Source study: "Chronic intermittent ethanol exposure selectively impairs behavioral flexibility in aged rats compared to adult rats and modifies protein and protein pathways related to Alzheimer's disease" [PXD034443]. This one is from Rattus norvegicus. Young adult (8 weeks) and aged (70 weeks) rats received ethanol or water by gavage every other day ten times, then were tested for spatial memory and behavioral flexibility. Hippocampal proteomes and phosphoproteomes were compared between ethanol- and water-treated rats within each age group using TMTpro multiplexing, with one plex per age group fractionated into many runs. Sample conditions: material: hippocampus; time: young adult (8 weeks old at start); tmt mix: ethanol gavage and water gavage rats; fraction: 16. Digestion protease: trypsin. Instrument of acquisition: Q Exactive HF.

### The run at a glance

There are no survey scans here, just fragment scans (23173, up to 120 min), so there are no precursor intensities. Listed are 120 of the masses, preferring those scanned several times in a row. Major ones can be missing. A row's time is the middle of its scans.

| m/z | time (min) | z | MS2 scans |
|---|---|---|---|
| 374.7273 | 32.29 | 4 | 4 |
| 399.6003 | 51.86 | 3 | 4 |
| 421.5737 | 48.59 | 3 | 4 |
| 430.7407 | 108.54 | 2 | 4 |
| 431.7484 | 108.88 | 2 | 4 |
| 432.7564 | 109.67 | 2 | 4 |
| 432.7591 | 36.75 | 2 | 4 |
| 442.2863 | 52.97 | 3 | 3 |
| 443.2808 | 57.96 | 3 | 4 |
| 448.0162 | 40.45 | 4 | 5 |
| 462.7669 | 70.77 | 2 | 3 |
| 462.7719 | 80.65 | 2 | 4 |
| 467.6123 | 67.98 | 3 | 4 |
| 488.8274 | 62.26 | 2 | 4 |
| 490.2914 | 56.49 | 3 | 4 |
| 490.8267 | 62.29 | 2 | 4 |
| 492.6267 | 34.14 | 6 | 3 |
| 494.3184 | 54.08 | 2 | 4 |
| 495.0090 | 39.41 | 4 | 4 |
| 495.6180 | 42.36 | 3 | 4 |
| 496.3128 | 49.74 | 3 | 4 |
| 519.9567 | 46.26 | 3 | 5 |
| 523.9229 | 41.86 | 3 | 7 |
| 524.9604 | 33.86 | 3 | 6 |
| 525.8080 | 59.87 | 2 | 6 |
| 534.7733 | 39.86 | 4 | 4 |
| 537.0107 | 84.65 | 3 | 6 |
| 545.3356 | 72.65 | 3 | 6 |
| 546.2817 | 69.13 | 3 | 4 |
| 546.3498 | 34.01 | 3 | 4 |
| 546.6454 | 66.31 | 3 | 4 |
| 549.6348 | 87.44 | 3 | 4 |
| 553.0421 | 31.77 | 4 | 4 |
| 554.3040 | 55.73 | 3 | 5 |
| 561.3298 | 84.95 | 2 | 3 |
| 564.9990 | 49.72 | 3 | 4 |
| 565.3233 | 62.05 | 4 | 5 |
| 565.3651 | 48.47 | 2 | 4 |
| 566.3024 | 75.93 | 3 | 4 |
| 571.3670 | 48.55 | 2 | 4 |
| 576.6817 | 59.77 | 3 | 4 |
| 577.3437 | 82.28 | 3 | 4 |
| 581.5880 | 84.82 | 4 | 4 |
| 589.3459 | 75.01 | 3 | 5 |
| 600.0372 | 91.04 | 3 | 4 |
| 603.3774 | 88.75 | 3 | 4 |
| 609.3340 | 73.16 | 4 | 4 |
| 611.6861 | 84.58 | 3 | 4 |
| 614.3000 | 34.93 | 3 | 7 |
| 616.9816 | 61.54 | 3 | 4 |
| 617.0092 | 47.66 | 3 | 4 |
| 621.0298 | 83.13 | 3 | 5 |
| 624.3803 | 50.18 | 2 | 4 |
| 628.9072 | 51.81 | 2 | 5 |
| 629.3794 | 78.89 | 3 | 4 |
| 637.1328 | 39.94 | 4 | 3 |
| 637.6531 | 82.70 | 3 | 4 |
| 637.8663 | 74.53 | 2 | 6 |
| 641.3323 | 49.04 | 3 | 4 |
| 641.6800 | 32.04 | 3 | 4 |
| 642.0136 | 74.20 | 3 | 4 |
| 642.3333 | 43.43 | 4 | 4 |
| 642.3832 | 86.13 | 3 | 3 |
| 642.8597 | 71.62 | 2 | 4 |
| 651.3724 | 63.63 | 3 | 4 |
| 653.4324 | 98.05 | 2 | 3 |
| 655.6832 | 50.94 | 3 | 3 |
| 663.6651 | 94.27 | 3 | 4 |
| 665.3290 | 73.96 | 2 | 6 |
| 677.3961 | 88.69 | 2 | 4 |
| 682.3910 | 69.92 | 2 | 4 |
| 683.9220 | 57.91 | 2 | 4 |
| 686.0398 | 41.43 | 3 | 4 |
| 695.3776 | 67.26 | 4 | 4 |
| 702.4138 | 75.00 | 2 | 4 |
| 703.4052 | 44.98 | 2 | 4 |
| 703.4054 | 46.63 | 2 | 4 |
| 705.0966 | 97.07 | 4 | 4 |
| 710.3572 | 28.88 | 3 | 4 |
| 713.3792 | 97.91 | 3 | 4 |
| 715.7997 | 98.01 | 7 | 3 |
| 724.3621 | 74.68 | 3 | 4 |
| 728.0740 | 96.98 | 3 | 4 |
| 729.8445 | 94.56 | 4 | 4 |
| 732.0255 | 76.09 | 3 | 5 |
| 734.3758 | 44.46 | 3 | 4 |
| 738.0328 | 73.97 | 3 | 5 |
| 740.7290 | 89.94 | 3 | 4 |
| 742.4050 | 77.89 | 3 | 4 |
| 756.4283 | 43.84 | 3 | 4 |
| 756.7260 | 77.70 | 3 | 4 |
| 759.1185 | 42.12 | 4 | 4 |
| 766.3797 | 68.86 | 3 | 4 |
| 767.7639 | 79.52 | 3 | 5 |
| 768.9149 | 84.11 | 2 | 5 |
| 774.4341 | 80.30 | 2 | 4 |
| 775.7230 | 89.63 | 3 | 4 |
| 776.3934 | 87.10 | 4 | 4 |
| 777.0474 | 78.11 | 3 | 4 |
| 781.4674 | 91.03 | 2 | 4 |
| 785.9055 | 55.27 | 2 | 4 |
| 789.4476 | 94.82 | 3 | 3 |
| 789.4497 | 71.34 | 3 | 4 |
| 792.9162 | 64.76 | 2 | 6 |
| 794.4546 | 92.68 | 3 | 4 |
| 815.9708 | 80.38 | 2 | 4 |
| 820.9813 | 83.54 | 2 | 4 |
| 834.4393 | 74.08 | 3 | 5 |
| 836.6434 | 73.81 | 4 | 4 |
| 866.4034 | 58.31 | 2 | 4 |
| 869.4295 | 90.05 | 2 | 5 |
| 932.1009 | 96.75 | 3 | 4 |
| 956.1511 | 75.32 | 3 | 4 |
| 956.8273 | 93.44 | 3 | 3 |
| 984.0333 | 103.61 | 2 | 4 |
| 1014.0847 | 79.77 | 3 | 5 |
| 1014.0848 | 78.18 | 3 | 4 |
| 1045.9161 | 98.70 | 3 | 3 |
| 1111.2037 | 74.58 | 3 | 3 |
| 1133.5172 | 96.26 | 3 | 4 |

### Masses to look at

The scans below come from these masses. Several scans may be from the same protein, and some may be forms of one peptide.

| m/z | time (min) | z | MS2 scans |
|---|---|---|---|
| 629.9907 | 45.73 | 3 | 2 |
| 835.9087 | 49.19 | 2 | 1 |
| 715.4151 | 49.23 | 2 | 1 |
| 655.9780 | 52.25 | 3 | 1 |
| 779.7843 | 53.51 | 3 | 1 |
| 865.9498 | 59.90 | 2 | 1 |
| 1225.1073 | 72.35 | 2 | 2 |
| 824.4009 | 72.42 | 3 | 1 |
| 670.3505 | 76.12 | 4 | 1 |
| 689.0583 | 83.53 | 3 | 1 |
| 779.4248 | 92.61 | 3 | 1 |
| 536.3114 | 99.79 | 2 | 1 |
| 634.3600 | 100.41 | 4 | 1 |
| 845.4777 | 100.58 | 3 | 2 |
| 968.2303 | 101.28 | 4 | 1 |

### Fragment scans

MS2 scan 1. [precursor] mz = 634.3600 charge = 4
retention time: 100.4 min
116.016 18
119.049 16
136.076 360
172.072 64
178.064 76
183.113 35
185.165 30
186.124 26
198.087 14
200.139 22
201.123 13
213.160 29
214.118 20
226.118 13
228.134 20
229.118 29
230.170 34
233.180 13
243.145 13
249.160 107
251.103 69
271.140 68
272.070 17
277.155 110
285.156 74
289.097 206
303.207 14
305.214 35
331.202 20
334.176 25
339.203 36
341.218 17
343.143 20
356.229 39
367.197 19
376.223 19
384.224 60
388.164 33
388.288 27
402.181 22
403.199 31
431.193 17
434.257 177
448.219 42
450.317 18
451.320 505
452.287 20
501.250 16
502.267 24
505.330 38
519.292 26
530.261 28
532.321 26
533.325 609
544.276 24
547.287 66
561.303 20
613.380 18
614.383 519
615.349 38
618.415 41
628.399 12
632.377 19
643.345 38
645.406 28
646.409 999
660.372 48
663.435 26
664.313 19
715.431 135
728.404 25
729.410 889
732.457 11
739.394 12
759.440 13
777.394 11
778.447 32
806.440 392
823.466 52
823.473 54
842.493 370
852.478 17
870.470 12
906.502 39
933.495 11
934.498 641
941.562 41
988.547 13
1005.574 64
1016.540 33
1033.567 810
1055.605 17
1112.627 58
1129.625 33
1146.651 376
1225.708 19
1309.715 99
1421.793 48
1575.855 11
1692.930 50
Leading candidate: [+304.2071]-EVIC[+57.0215]QVLYLGNVIDYK[+304.2071] (confidence 99%)
Protein: OX-2 membrane glycoprotein (Cd200, P04218)
Ions assigned: immonium Y (136.08) | int. GN (172.07) | int. VI-CO (185.17) | int. NV-CO (186.12) | int. QV-CO (200.14) | int. ID-CO (201.12) | int. VI (213.16) | int. NV (214.12) | int. QV (228.13) | int. ID (229.12) | int. LY-CO (249.16) | int. GNV (271.14) | int. LY (277.16) | int. LGN (285.16) | int. C[+57.0215]Q (289.10) | whole tag (305.21) | int. YLG (334.18) | int. QVL (341.22) | int. VLY (376.22) | int. LGNV (384.22) | int. C[+57.0215]QV (388.16) | int. IC[+57.0215]Q (402.18) | b1+ (434.26) | int. YLGN (448.22) | y1+ (451.32) | int. VIC[+57.0215]Q (501.25) | a2+ (505.33) | b2+ (533.33) | y2+ (614.38) | a3+ (618.42) | b3-H2O+ (628.40) | b3+ (646.41) | y3+ (729.41) | a4+ (778.45) | b4+ (806.44) | y4+ (842.49) | a5+ (906.50) | b5+ (934.50) | y5+ (941.56) | a6+ (1005.57) | b6-NH3+ (1016.54) | b6+ (1033.57) | y6+ (1055.61) | y7+ (1112.63) | b7-NH3+ (1129.63) | b7+ (1146.65) | y8+ (1225.71) | b8+ (1309.72) | b11-H2O+ (1575.86) | b12+ (1692.93)

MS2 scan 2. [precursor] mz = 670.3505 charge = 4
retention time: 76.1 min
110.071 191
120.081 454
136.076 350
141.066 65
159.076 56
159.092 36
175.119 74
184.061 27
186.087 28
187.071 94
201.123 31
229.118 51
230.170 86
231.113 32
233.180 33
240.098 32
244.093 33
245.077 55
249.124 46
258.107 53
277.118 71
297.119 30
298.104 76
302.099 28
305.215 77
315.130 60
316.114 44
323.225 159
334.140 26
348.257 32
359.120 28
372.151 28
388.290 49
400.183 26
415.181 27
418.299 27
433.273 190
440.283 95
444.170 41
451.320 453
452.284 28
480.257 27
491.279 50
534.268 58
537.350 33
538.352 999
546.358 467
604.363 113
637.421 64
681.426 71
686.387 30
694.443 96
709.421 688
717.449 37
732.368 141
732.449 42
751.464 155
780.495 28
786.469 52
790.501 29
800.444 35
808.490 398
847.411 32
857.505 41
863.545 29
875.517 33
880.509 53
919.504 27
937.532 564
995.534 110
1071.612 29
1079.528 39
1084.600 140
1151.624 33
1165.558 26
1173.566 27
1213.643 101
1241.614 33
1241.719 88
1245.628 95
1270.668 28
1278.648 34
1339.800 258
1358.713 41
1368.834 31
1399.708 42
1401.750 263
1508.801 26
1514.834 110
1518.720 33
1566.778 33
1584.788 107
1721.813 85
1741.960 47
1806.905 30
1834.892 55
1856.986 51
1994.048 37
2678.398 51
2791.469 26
Leading candidate: [+304.2071]-QLYVEFEGEQGVDEGGVSK[+304.2071] (confidence 99%)
Protein: Ubiquitin-protein ligase E3A (Ube3a, A0ABK0L068)
Ions assigned: immonium F (120.08) | immonium Y (136.08) | int. EG-CO (159.08) | int. QG (186.09) | int. EG (187.07) | int. VE-CO (201.12) | int. VE (229.12) | int. EQ-H2O (240.10) | int. EGG (244.09) | int. DE (245.08) | int. EF-CO (249.12) | int. EQ (258.11) | int. EF (277.12) | int. GEQ-H2O (297.12) | int. EGE-H2O (298.10) | int. DEG (302.10) | whole tag (305.22) | int. GEQ (315.13) | int. EGE (316.11) | int. FEG (334.14) | int. DEGG (359.12) | int. GEQG (372.15) | int. QGVD (400.18) | b1+ (433.27) | int. EGEQ (444.17) | y1+ (451.32) | y2+ (538.35) | b2+ (546.36) | y3+ (637.42) | a3+ (681.43) | y4+ (694.44) | b3+ (709.42) | y5+ (751.46) | a4+ (780.50) | b4+ (808.49) | y6+ (880.51) | b5+ (937.53) | y7+ (995.53) | b6+ (1084.60) | y9+ (1151.62) | b7+ (1213.64) | b8+ (1270.67) | b9+ (1399.71) | b11-H2O+ (1566.78) | b11+ (1584.79) | p+ (2678.40)

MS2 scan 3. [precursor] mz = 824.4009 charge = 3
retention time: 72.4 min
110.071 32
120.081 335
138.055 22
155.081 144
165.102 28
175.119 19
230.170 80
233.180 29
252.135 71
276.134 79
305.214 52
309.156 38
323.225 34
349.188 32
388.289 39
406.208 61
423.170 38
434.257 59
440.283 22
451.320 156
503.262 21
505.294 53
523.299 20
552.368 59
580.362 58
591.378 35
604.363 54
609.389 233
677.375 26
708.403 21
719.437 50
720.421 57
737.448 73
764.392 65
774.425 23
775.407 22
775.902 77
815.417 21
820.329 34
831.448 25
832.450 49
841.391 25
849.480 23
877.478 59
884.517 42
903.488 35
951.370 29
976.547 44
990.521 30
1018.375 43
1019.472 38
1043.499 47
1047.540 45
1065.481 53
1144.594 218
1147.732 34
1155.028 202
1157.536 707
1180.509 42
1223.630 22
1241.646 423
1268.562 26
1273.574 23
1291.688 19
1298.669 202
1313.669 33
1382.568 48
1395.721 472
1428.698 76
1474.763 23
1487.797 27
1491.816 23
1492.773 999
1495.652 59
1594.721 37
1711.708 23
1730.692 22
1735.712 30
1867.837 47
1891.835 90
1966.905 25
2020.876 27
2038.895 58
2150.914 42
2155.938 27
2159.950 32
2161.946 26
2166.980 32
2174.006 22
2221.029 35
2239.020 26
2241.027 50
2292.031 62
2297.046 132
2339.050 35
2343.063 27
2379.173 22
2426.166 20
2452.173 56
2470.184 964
Leading candidate: [+304.2071]-EAVC[+57.0215]IVLSDDTC[+57.0215]SDEK[+304.2071] and a sodium ion in place of a proton (+21.982 Da), position not fixed by the fragments (confidence 40%); alternatively none of these (confidence 60%)
Protein: Transitional endoplasmic reticulum ATPase (Vcp, P46462), if the peptide is right
Ions assigned: whole tag (305.21) | b1+ (434.26) | y1+ (451.32) | b2+ (505.29) | y2+ (580.36) | b3+ (604.36) | y3-H2O+ (677.38) | b4+ (764.39) | a5+ (849.48) | b5+ (877.48) | b6+ (976.55) | y15++ (1019.47) | y6+ (1043.50) | y7+ (1180.51) | b9+ (1291.69) | y9+ (1382.57) | b10+ (1428.70) | y10+ (1495.65) | y11+ (1594.72) | y13+ (1867.84) | b14+ (1891.84) | y14+ (1966.91) | b15+ (2020.88)

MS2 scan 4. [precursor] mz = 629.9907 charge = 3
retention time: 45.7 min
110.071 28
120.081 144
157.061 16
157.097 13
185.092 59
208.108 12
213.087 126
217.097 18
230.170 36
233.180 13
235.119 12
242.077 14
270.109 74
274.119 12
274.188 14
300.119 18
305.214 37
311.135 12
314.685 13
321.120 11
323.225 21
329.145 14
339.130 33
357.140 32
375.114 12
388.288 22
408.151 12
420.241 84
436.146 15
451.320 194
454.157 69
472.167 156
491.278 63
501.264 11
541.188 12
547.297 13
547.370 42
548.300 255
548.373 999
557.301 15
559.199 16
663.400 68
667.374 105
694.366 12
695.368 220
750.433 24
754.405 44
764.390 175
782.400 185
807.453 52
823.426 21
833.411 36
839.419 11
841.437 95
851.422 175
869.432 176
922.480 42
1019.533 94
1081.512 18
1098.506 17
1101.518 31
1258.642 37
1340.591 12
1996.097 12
Leading candidate: [+304.2071]-DAGFSSPDGSDPK[+304.2071] (confidence 99%)
Protein: WD repeat-containing protein 48 (Wdr48, A6I3Y0)
Ions assigned: immonium F (120.08) | int. SP-CO (157.10) | int. SP (185.09) | int. PD (213.09) | int. PDG (270.11) | int. SPD (300.12) | whole tag (305.21) | int. SPDG (357.14) | int. DGSD (375.11) | b1+ (420.24) | y1+ (451.32) | int. PDGSD (472.17) | b2+ (491.28) | y7-H2O++ (501.26) | b3+ (548.30) | y2+ (548.37) | y3+ (663.40) | a4+ (667.37) | b4+ (695.37) | y4+ (750.43) | a5+ (754.41) | b5-H2O+ (764.39) | b5+ (782.40) | y5+ (807.45) | a6+ (841.44) | b6-H2O+ (851.42) | b6+ (869.43) | y6+ (922.48) | y7+ (1019.53) | b8+ (1081.51) | b11+ (1340.59)

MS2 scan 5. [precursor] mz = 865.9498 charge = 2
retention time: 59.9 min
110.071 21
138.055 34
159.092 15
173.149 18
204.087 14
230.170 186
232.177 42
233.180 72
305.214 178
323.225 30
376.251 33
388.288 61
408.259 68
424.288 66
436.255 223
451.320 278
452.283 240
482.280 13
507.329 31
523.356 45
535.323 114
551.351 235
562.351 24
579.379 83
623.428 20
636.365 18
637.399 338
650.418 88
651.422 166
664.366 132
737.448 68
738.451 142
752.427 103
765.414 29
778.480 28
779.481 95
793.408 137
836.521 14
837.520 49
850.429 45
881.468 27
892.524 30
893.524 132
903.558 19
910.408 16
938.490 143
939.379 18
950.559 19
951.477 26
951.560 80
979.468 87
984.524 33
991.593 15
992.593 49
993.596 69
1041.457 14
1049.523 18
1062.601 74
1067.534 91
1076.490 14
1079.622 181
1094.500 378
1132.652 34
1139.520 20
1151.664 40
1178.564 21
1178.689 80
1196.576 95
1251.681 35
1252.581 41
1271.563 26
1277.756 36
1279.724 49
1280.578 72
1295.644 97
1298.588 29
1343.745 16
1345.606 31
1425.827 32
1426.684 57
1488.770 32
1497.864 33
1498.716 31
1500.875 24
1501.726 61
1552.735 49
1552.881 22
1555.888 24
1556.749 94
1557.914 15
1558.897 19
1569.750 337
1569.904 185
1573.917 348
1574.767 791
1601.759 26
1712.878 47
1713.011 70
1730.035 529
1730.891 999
Leading candidate: [+304.2071]-MVEEGEDWK[+304.2071] (confidence 99%)
Protein: Dihydrolipoamide acetyltransferase component of pyruvate dehydrogenase complex (Pdhx, A0ABK0LDD1)
Ions assigned: immonium W (159.09) | whole tag (305.21) | a1+ (408.26) | b1+ (436.26) | y1+ (451.32) | a2+ (507.33) | b2+ (535.32) | a3+ (636.37) | y2+ (637.40) | b3+ (664.37) | y3+ (752.43) | a4+ (765.41) | b4+ (793.41) | b5+ (850.43) | y4+ (881.47) | y5+ (938.49) | a6+ (951.48) | b6+ (979.47) | y6-H2O+ (1049.52) | y6+ (1067.53) | b7-H2O+ (1076.49) | b7+ (1094.50) | y7-H2O+ (1178.56) | y7+ (1196.58) | a8+ (1252.58) | b8+ (1280.58) | y8+ (1295.64) | p+ (1730.89)

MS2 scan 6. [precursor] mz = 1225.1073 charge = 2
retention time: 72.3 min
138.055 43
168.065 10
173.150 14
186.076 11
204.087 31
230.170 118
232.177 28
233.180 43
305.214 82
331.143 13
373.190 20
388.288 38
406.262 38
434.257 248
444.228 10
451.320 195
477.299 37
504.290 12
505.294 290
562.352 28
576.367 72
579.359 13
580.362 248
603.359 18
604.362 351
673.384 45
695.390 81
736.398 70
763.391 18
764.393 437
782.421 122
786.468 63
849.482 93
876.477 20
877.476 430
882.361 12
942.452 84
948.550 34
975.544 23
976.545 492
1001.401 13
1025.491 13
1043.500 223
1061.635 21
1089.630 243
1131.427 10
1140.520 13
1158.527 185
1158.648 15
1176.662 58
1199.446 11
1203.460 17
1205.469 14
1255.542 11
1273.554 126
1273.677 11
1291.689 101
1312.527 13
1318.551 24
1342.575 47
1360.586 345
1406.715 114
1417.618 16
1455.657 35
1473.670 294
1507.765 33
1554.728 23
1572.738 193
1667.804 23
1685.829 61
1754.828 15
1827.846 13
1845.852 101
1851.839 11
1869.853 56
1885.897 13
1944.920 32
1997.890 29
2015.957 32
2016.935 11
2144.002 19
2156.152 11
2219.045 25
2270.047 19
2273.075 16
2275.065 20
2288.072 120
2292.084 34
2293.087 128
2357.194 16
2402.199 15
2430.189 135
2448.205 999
Leading candidate: [+304.2071]-EAVC[+57.0215]IVLSDDTC[+57.0215]SDEK[+304.2071] (confidence 99%)
Protein: Transitional endoplasmic reticulum ATPase (Vcp, P46462)
Ions assigned: whole tag (305.21) | int. AVC[+57.0215] (331.14) | int. VC[+57.0215]I (373.19) | a1+ (406.26) | b1+ (434.26) | int. AVC[+57.0215]I (444.23) | y1+ (451.32) | a2+ (477.30) | b2+ (505.29) | y2-H2O+ (562.35) | a3+ (576.37) | y2+ (580.36) | b3+ (604.36) | y3+ (695.39) | a4+ (736.40) | b4+ (764.39) | y4+ (782.42) | a5+ (849.48) | b5+ (877.48) | y5+ (942.45) | a6+ (948.55) | b6+ (976.55) | y6-H2O+ (1025.49) | y6+ (1043.50) | a7+ (1061.64) | b7+ (1089.63) | y7-H2O+ (1140.52) | y7+ (1158.53) | b8-H2O+ (1158.65) | b8+ (1176.66) | y8-H2O+ (1255.54) | y8+ (1273.55) | b9-H2O+ (1273.68) | b9+ (1291.69) | y9-H2O+ (1342.58) | y9+ (1360.59) | b10+ (1406.72) | y10-H2O+ (1455.66) | y10+ (1473.67) | b11+ (1507.77) | y11-H2O+ (1554.73) | y11+ (1572.74) | b12+ (1667.80) | y12+ (1685.83) | b13+ (1754.83) | y13-H2O+ (1827.85) | y13+ (1845.85) | b14-H2O+ (1851.84) | b14+ (1869.85) | y14+ (1944.92) | y15+ (2015.96)

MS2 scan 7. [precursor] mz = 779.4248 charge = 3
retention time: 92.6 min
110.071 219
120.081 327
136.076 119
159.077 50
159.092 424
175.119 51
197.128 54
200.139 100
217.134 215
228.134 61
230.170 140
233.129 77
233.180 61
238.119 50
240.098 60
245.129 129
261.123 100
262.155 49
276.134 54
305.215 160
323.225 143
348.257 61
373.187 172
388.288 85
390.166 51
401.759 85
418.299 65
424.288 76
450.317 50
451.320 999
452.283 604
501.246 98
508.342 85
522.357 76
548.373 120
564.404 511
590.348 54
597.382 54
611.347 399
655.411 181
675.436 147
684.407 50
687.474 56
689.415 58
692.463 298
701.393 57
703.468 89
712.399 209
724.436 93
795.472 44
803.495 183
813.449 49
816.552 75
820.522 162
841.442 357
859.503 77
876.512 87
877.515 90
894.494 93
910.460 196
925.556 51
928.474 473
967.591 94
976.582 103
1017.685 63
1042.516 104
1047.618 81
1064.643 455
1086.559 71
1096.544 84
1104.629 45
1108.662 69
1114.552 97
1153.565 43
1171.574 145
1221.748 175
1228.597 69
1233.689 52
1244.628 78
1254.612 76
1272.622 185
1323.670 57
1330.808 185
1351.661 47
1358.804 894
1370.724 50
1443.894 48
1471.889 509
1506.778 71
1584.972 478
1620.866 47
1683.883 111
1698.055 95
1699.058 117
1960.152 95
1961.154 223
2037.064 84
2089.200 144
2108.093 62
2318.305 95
Leading candidate: [+304.2071]-FPYESWGTPFQQLK[+304.2071] (confidence 99%)
Protein: mitogen-activated protein kinase kinase (Map2k3, F7EXM7)
Ions assigned: immonium F (120.08) | immonium Y (136.08) | int. GT (159.08) | immonium W (159.09) | int. PF-CO (217.13) | int. PY-CO (233.13) | int. PF (245.13) | int. PY (261.12) | int. FQ (276.13) | whole tag (305.22) | int. PFQ (373.19) | int. PYE (390.17) | a1+ (424.29) | y1+ (451.32) | b1+ (452.28) | int. PFQQ (501.25) | y2+ (564.40) | y3-NH3+ (675.44) | a3+ (684.41) | y3+ (692.46) | b3+ (712.40) | y4-NH3+ (803.50) | a4+ (813.45) | y4+ (820.52) | b4+ (841.44) | b5-H2O+ (910.46) | b5+ (928.47) | y5+ (967.59) | y6-NH3+ (1047.62) | y6+ (1064.64) | a6+ (1086.56) | b6-H2O+ (1096.54) | b6+ (1114.55) | b7-H2O+ (1153.57) | b7+ (1171.57) | a8+ (1244.63) | b8-H2O+ (1254.61) | b8+ (1272.62) | b9-H2O+ (1351.66)

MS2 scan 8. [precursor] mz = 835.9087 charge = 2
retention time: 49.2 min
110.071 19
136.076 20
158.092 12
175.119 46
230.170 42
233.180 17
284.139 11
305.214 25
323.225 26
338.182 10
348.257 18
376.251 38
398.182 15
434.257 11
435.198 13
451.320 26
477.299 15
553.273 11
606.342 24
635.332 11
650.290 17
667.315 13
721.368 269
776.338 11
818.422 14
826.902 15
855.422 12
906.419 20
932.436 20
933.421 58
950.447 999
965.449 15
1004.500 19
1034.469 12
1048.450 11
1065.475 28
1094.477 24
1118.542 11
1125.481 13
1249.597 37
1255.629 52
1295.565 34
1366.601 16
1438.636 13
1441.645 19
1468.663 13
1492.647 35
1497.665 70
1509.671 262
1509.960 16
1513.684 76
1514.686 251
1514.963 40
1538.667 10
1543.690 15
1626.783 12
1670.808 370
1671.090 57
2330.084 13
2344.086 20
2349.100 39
Leading candidate: [+304.2071]-ATEDPWNTNYR (confidence 99%)
Protein: S-formylglutathione hydrolase (Esd, B0BNE5)
Ions assigned: immonium Y (136.08) | y1-NH3+ (158.09) | y1+ (175.12) | int. PW (284.14) | whole tag (305.21) | y2+ (338.18) | a1+ (348.26) | b1+ (376.25) | int. PWN (398.18) | y3-NH3+ (435.20) | b2+ (477.30) | y4+ (553.27) | b3+ (606.34) | y5-NH3+ (650.29) | y5+ (667.32) | b4+ (721.37) | int. PWNTNY (776.34) | b5+ (818.42) | p-H2O++ (826.90) | y7-H2O+ (932.44) | y7-NH3+ (933.42) | y7+ (950.45) | b6+ (1004.50) | y8-NH3+ (1048.45) | y8+ (1065.48) | b7+ (1118.54) | y10+ (1295.57) | p+ (1670.81)

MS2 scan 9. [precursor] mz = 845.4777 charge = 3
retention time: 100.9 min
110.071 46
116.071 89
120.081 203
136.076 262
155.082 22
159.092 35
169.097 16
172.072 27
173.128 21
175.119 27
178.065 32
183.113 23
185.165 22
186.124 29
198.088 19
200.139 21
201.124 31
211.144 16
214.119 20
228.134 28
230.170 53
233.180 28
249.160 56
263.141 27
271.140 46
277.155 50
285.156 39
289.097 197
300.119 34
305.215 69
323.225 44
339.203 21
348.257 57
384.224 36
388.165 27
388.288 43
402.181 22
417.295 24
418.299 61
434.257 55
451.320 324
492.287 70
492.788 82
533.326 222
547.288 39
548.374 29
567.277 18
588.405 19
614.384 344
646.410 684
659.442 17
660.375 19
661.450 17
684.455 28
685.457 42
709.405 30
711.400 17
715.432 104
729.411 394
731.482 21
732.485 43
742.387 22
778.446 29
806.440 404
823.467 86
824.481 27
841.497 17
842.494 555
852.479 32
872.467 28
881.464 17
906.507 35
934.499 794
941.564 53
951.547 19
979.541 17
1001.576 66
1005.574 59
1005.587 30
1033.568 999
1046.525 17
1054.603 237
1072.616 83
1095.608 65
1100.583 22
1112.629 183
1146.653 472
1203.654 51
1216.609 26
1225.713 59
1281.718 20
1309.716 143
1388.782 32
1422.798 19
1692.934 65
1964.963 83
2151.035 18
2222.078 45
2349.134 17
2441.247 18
The same neutral mass as scan 1, at another charge and at about the same time. The peaks in common include scan 1's b12+, y1+, y2+, y3+, y4+, y5+, y7+ and y8+.
Leading candidate: [+304.2071]-EVIC[+57.0215]QVLYLGNVIDYK[+304.2071] (confidence 99%)
Protein: OX-2 membrane glycoprotein (Cd200, P04218)
Ions assigned: immonium Y (136.08) | int. GN (172.07) | int. NV-CO (186.12) | int. QV-CO (200.14) | int. NV (214.12) | int. QV (228.13) | int. LY-CO (249.16) | int. GNV (271.14) | int. LY (277.16) | int. LGN (285.16) | int. C[+57.0215]Q (289.10) | whole tag (305.22) | int. LGNV (384.22) | int. C[+57.0215]QV (388.17) | int. IC[+57.0215]Q (402.18) | b1+ (434.26) | y1+ (451.32) | b2+ (533.33) | y2+ (614.38) | b3+ (646.41) | y3-H2O+ (711.40) | y3+ (729.41) | a4+ (778.45) | b4+ (806.44) | y4-H2O+ (824.48) | y4+ (842.49) | a5+ (906.51) | b5+ (934.50) | y5+ (941.56) | a6+ (1005.57) | b6+ (1033.57) | y7-NH3+ (1095.61) | y7+ (1112.63) | b7+ (1146.65) | y8+ (1225.71) | a8+ (1281.72) | b8+ (1309.72) | y9+ (1388.78) | b9+ (1422.80) | b12+ (1692.93)

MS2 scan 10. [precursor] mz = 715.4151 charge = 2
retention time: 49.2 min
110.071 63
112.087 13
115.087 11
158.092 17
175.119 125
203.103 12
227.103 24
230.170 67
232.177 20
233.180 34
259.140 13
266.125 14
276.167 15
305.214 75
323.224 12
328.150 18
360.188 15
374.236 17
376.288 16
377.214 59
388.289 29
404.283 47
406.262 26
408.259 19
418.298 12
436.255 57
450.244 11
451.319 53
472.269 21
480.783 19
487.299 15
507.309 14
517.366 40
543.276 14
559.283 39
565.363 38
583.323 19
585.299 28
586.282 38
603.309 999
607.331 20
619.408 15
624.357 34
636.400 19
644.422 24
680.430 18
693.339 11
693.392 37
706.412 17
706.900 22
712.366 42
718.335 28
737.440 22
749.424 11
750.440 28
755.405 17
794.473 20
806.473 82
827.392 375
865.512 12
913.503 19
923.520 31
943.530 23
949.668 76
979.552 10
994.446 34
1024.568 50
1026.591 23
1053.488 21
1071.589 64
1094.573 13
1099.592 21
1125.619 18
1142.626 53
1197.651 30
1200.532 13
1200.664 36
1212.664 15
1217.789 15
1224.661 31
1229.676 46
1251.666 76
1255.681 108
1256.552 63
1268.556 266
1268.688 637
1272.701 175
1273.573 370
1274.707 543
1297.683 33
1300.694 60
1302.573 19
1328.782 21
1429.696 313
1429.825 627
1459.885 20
Leading candidate: [+304.2071]-TTWLHQALR (confidence 90%)
Protein: C-terminal-binding protein 1 (Ctbp1, Q9Z2F5)
Ions assigned: immonium H (110.07) | immonium R-NH3 (112.09) | y1-NH3+ (158.09) | y1+ (175.12) | whole tag (305.21) | b1+ (406.26) | b5++ (472.27) | y4+ (487.30) | b2+ (507.31) | y5-NH3+ (607.33) | y5+ (624.36) | b3+ (693.39) | p-H2O++ (706.41) | p-NH3++ (706.90) | y6+ (737.44) | b4+ (806.47) | y7+ (923.52) | b5+ (943.53) | y8+ (1024.57) | b6+ (1071.59) | b7+ (1142.63) | p+ (1429.83)
Likely co-fragmented peptide: [+304.2071]-MFEDPETTR, 2+, precursor 715.35. Ions: y2+ (276.17) | y3+ (377.21) | b2+ (583.32) | y5+ (603.31) | b3+ (712.37) | y6+ (718.34) | b4+ (827.39) | y8+ (994.45) | b6+ (1053.49)

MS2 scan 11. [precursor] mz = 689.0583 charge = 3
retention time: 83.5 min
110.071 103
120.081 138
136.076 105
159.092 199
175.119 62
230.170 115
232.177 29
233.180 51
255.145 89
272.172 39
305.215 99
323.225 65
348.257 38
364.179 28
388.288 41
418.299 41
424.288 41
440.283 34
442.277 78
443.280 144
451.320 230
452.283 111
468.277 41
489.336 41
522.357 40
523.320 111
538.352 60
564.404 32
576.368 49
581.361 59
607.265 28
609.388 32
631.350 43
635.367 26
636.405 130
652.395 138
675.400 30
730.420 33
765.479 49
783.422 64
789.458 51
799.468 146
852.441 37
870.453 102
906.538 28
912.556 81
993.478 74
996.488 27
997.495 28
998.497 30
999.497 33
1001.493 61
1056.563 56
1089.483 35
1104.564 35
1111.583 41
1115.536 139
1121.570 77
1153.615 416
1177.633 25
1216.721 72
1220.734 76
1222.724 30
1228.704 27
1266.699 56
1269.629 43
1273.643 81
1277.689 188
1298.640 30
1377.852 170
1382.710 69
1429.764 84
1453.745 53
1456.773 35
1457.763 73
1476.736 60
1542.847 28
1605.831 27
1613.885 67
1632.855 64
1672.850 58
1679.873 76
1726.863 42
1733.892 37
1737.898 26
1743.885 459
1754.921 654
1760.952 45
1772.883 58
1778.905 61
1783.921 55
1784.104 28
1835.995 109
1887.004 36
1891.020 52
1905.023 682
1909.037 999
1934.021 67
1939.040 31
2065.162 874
Leading candidate: [+304.2071]-FAIYLPPQAESAK[+304.2071] + a sodium ion in place of a proton (+21.982 Da) (site open) (confidence 90%)
Protein: S-formylglutathione hydrolase (Esd, B0BNE5)
Ions assigned: immonium F (120.08) | immonium Y (136.08) | whole tag (305.22) | a1+ (424.29) | y1+ (451.32) | b1+ (452.28) | y2+ (522.36) | b2+ (523.32) | y3+ (609.39) | b3+ (636.41) | b4+ (799.47) | b5+ (912.56) | y7+ (1056.56) | y8+ (1153.62) | y9+ (1266.70) | y10+ (1429.76) | b10+ (1456.77) | y11+ (1542.85) | y12+ (1613.89) | p+ (2065.16)

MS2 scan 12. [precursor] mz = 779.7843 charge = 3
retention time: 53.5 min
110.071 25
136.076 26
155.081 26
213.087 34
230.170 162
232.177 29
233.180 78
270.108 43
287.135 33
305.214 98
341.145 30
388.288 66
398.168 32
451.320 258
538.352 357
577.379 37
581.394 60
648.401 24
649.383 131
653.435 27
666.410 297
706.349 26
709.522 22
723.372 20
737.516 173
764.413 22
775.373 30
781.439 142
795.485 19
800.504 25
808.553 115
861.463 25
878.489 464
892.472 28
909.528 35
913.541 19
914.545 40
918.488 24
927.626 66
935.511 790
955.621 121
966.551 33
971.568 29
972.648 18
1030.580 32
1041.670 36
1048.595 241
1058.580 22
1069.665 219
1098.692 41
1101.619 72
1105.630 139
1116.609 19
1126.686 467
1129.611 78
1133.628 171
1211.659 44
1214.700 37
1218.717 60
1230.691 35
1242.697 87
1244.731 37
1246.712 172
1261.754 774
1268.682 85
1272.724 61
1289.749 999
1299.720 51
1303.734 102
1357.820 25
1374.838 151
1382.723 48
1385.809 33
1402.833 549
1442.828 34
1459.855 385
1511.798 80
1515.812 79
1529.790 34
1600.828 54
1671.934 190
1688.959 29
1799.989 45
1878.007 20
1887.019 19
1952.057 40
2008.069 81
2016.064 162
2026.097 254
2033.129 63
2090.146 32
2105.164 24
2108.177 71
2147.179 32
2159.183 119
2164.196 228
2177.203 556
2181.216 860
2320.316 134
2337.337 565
Leading candidate: [+304.2071]-K[+304.2071]AFNGYLGPDQSK[+304.2071] (confidence 99%)
Protein: S-formylglutathione hydrolase (Esd, B0BNE5)
Ions assigned: immonium Y (136.08) | int. GP (155.08) | int. PD (213.09) | int. GPD (270.11) | whole tag (305.21) | int. PDQ (341.15) | int. GPDQ (398.17) | y1+ (451.32) | y2+ (538.35) | y3-H2O+ (648.40) | y3-NH3+ (649.38) | y3+ (666.41) | a1+ (709.52) | b1+ (737.52) | y4-NH3+ (764.41) | y4+ (781.44) | b2+ (808.55) | y5-NH3+ (861.46) | y5+ (878.49) | y6-NH3+ (918.49) | a3+ (927.63) | y6+ (935.51) | b3+ (955.62) | y7-H2O+ (1030.58) | a4+ (1041.67) | y7+ (1048.60) | b4+ (1069.67) | a5+ (1098.69) | b5+ (1126.69) | y8+ (1211.66) | a6+ (1261.75) | y9+ (1268.68) | b6-NH3+ (1272.72) | b6+ (1289.75) | a7+ (1374.84) | y10+ (1382.72) | b7-NH3+ (1385.81) | b7+ (1402.83) | b8-NH3+ (1442.83) | b8+ (1459.86) | y11+ (1529.79) | y12+ (1600.83) | b10+ (1671.93) | b11+ (1799.99) | b12+ (1887.02) | p+ (2337.34)

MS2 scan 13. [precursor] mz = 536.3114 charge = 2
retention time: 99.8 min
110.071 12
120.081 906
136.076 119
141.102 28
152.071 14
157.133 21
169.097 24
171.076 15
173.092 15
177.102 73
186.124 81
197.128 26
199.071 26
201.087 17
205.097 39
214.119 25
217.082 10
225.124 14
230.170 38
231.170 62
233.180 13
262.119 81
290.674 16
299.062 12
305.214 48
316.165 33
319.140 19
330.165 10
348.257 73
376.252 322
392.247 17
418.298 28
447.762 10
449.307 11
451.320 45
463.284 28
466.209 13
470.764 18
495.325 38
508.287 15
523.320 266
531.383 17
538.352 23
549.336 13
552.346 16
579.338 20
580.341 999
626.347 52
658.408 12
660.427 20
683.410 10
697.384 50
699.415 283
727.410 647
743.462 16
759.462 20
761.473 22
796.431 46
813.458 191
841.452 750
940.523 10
Leading candidate: [+304.2071]-AFGFNVL (confidence 90%); alternatively [+304.2071]-AFGFNVI (confidence 10%)
These differ only by I and L, which have the same mass.
Protein: C-terminal-binding protein 1 (Ctbp1, Q9Z2F5)
Ions assigned for the first candidate: immonium F (120.08) | int. FG-CO (177.10) | int. NV-CO (186.12) | int. FG (205.10) | int. NV (214.12) | y2+ (231.17) | int. FN (262.12) | whole tag (305.21) | int. GFN (319.14) | a1+ (348.26) | b1+ (376.25) | int. FGFN (466.21) | a2+ (495.33) | b2+ (523.32) | a3+ (552.35) | b3+ (580.34) | a4+ (699.42) | b4+ (727.41) | a5+ (813.46) | b5+ (841.45) | b6+ (940.52)

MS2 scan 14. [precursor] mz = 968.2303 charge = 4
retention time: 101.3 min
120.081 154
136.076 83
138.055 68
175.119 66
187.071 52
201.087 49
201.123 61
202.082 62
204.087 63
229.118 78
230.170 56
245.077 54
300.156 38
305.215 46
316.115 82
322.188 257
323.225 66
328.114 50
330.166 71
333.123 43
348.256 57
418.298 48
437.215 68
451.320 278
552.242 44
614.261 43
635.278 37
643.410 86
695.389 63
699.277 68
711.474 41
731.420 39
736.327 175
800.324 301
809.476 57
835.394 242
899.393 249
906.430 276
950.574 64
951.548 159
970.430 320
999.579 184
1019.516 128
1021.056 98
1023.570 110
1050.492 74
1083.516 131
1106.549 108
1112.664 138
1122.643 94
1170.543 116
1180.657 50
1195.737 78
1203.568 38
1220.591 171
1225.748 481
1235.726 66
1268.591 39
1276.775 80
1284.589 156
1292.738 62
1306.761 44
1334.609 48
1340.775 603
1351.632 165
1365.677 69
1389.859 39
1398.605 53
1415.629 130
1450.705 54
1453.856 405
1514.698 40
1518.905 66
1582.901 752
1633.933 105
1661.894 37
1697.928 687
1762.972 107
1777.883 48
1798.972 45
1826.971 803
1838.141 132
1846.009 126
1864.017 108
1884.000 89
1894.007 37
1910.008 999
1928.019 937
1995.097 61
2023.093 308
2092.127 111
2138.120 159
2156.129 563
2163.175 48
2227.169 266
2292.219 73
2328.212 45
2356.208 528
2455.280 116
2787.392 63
Leading candidate: [+304.2071]-K[+304.2071]M[+15.9949]DLIDLEDETIDAEVMNSLAVTM[+15.9949]DDFR (confidence 99%)
Protein: Transitional endoplasmic reticulum ATPase (Vcp, P46462)
Ions assigned: immonium F (120.08) | y1+ (175.12) | int. DA (187.07) | int. AE (201.09) | int. SL (201.12) | int. NS (202.08) | int. DL (229.12) | int. ED (245.08) | int. IDA (300.16) | whole tag (305.22) | int. DAE (316.12) | y2+ (322.19) | int. TID (330.17) | int. MNS (333.12) | y3+ (437.22) | y4+ (552.24) | y5-CH4SO+ (635.28) | y5+ (699.28) | y6-CH4SO+ (736.33) | y6+ (800.32) | y7-CH4SO+ (835.39) | y7+ (899.39) | y8-CH4SO+ (906.43) | y8+ (970.43) | b3+ (999.58) | y9-CH4SO+ (1019.52) | b12++ (1021.06) | y9+ (1083.52) | y10-CH4SO+ (1106.55) | b4+ (1112.66) | y10+ (1170.54) | y11-CH4SO+ (1220.59) | b5+ (1225.75) | b6-CH4SO+ (1276.78) | y11+ (1284.59) | b6+ (1340.78) | y12-CH4SO+ (1351.63) | b7-CH4SO+ (1389.86) | y12-NH3+ (1398.61) | y12+ (1415.63) | y13-CH4SO+ (1450.71) | b7+ (1453.86) | y13+ (1514.70) | b8-CH4SO+ (1518.91) | b8+ (1582.90) | b9-CH4SO+ (1633.93) | b9+ (1697.93) | b10-CH4SO+ (1762.97) | a10+ (1798.97) | b10+ (1826.97) | b11-CH4SO+ (1864.02) | b11-H2O+ (1910.01) | b11+ (1928.02) | b12-H2O+ (2023.09) | b13-CH4SO+ (2092.13) | b13-H2O+ (2138.12) | b13+ (2156.13) | b14-CH4SO+ (2163.18) | b14+ (2227.17) | b15-CH4SO+ (2292.22) | a15+ (2328.21) | b15+ (2356.21) | b16+ (2455.28) | b19+ (2787.39)

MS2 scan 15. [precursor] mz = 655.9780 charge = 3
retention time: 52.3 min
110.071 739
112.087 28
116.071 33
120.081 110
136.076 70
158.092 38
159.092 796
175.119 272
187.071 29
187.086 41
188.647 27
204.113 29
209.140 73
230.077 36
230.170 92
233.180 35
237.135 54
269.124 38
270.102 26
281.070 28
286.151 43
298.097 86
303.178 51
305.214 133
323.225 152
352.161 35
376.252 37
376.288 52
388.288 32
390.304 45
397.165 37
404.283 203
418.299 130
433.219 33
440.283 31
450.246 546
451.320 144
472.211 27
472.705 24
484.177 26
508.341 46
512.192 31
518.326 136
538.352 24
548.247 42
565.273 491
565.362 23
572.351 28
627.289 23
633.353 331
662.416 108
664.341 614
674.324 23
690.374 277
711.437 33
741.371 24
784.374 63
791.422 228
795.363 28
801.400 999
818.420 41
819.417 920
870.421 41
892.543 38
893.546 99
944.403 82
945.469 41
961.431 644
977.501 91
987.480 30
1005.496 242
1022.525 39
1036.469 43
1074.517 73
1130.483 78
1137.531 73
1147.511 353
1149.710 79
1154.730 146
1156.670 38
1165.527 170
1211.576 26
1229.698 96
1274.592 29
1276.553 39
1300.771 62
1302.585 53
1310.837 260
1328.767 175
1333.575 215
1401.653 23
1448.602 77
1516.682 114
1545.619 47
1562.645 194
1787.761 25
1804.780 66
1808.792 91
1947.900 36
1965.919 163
Leading candidate: [+304.2071]-VNDGEWC[+57.0215]HVDFQR (confidence 99%)
Protein: Neurexin-2 (Nrxn2, Q63374)
Ions assigned: immonium H (110.07) | immonium R-NH3 (112.09) | immonium F (120.08) | y1-NH3+ (158.09) | immonium W (159.09) | y1+ (175.12) | int. GE (187.07) | int. HV-CO (209.14) | int. ND (230.08) | int. HV (237.14) | int. C[+57.0215]H-CO (270.10) | y2-NH3+ (286.15) | int. C[+57.0215]H (298.10) | y2+ (303.18) | whole tag (305.21) | int. HVD (352.16) | a1+ (376.29) | int. C[+57.0215]HV (397.17) | b1+ (404.28) | y3-NH3+ (433.22) | y3+ (450.25) | y7-H2O++ (472.21) | y7-NH3++ (472.71) | int. WC[+57.0215]H (484.18) | int. C[+57.0215]HVD (512.19) | b2+ (518.33) | y4-NH3+ (548.25) | y4+ (565.27) | b3+ (633.35) | y5+ (664.34) | b4+ (690.37) | y6-NH3+ (784.37) | a5+ (791.42) | y6+ (801.40) | b5+ (819.42) | y7-NH3+ (944.40) | y7+ (961.43) | a6+ (977.50) | b6-H2O+ (987.48) | b6+ (1005.50) | y8-NH3+ (1130.48) | a7+ (1137.53) | y8+ (1147.51) | b7+ (1165.53) | a8+ (1274.59) | y9+ (1276.55) | b8+ (1302.59) | y10+ (1333.58) | b9+ (1401.65) | y11+ (1448.60) | b10+ (1516.68) | y12-NH3+ (1545.62) | y12+ (1562.65) | p+ (1965.92)

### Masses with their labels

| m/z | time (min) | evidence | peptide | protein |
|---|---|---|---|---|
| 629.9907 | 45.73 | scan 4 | [+304.2071]-DAGFSSPDGSDPK[+304.2071] | Wdr48 |
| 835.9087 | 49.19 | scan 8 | [+304.2071]-ATEDPWNTNYR | Esd |
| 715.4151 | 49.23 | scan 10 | [+304.2071]-TTWLHQALR | Ctbp1 |
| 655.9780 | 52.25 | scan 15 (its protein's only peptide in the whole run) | [+304.2071]-VNDGEWC[+57.0215]HVDFQR | Nrxn2 (rests on one peptide) |
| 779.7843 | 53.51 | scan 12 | [+304.2071]-K[+304.2071]AFNGYLGPDQSK[+304.2071] | Esd |
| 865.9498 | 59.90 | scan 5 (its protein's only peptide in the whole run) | [+304.2071]-MVEEGEDWK[+304.2071] | Pdhx (rests on one peptide) |
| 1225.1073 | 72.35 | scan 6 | [+304.2071]-EAVC[+57.0215]IVLSDDTC[+57.0215]SDEK[+304.2071] | Vcp |
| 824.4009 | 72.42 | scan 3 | [+304.2071]-EAVC[+57.0215]IVLSDDTC[+57.0215]SDEK[+304.2071] + a sodium ion in place of a proton (+21.982 Da) (site open) (only a guess) | Vcp, if the peptide is right |
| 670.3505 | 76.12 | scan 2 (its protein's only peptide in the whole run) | [+304.2071]-QLYVEFEGEQGVDEGGVSK[+304.2071] | Ube3a (rests on one peptide) |
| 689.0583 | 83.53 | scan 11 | [+304.2071]-FAIYLPPQAESAK[+304.2071], carrying a sodium ion in place of a proton (+21.982 Da) at an undetermined site | Esd |
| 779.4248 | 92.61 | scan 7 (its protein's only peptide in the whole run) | [+304.2071]-FPYESWGTPFQQLK[+304.2071] | Map2k3 (rests on one peptide) |
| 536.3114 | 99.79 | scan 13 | [+304.2071]-AFGFNVL | Ctbp1 |
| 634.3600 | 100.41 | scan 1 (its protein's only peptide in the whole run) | [+304.2071]-EVIC[+57.0215]QVLYLGNVIDYK[+304.2071] | Cd200 (rests on one peptide) |
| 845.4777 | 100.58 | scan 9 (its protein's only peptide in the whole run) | [+304.2071]-EVIC[+57.0215]QVLYLGNVIDYK[+304.2071] | Cd200 (rests on one peptide) |
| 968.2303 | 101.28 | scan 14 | [+304.2071]-K[+304.2071]M[+15.9949]DLIDLEDETIDAEVMNSLAVTM[+15.9949]DDFR | Vcp |

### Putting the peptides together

- Scans 6 and 14: 2 peptides of Transitional endoplasmic reticulum ATPase (Vcp, P46462). These scans cover residues 66-81 and 426-453 of its 806 residues. Scan 3 may belong here too.
- Scans 8, 11 and 12: 3 peptides of S-formylglutathione hydrolase (Esd, B0BNE5). These scans cover residues 32-44, 109-119 and 186-198 of its 282 residues.
- Scans 10 and 13: 2 peptides of C-terminal-binding protein 1 (Ctbp1, Q9Z2F5). These scans cover residues 132-140 and 184-190 of its 430 residues.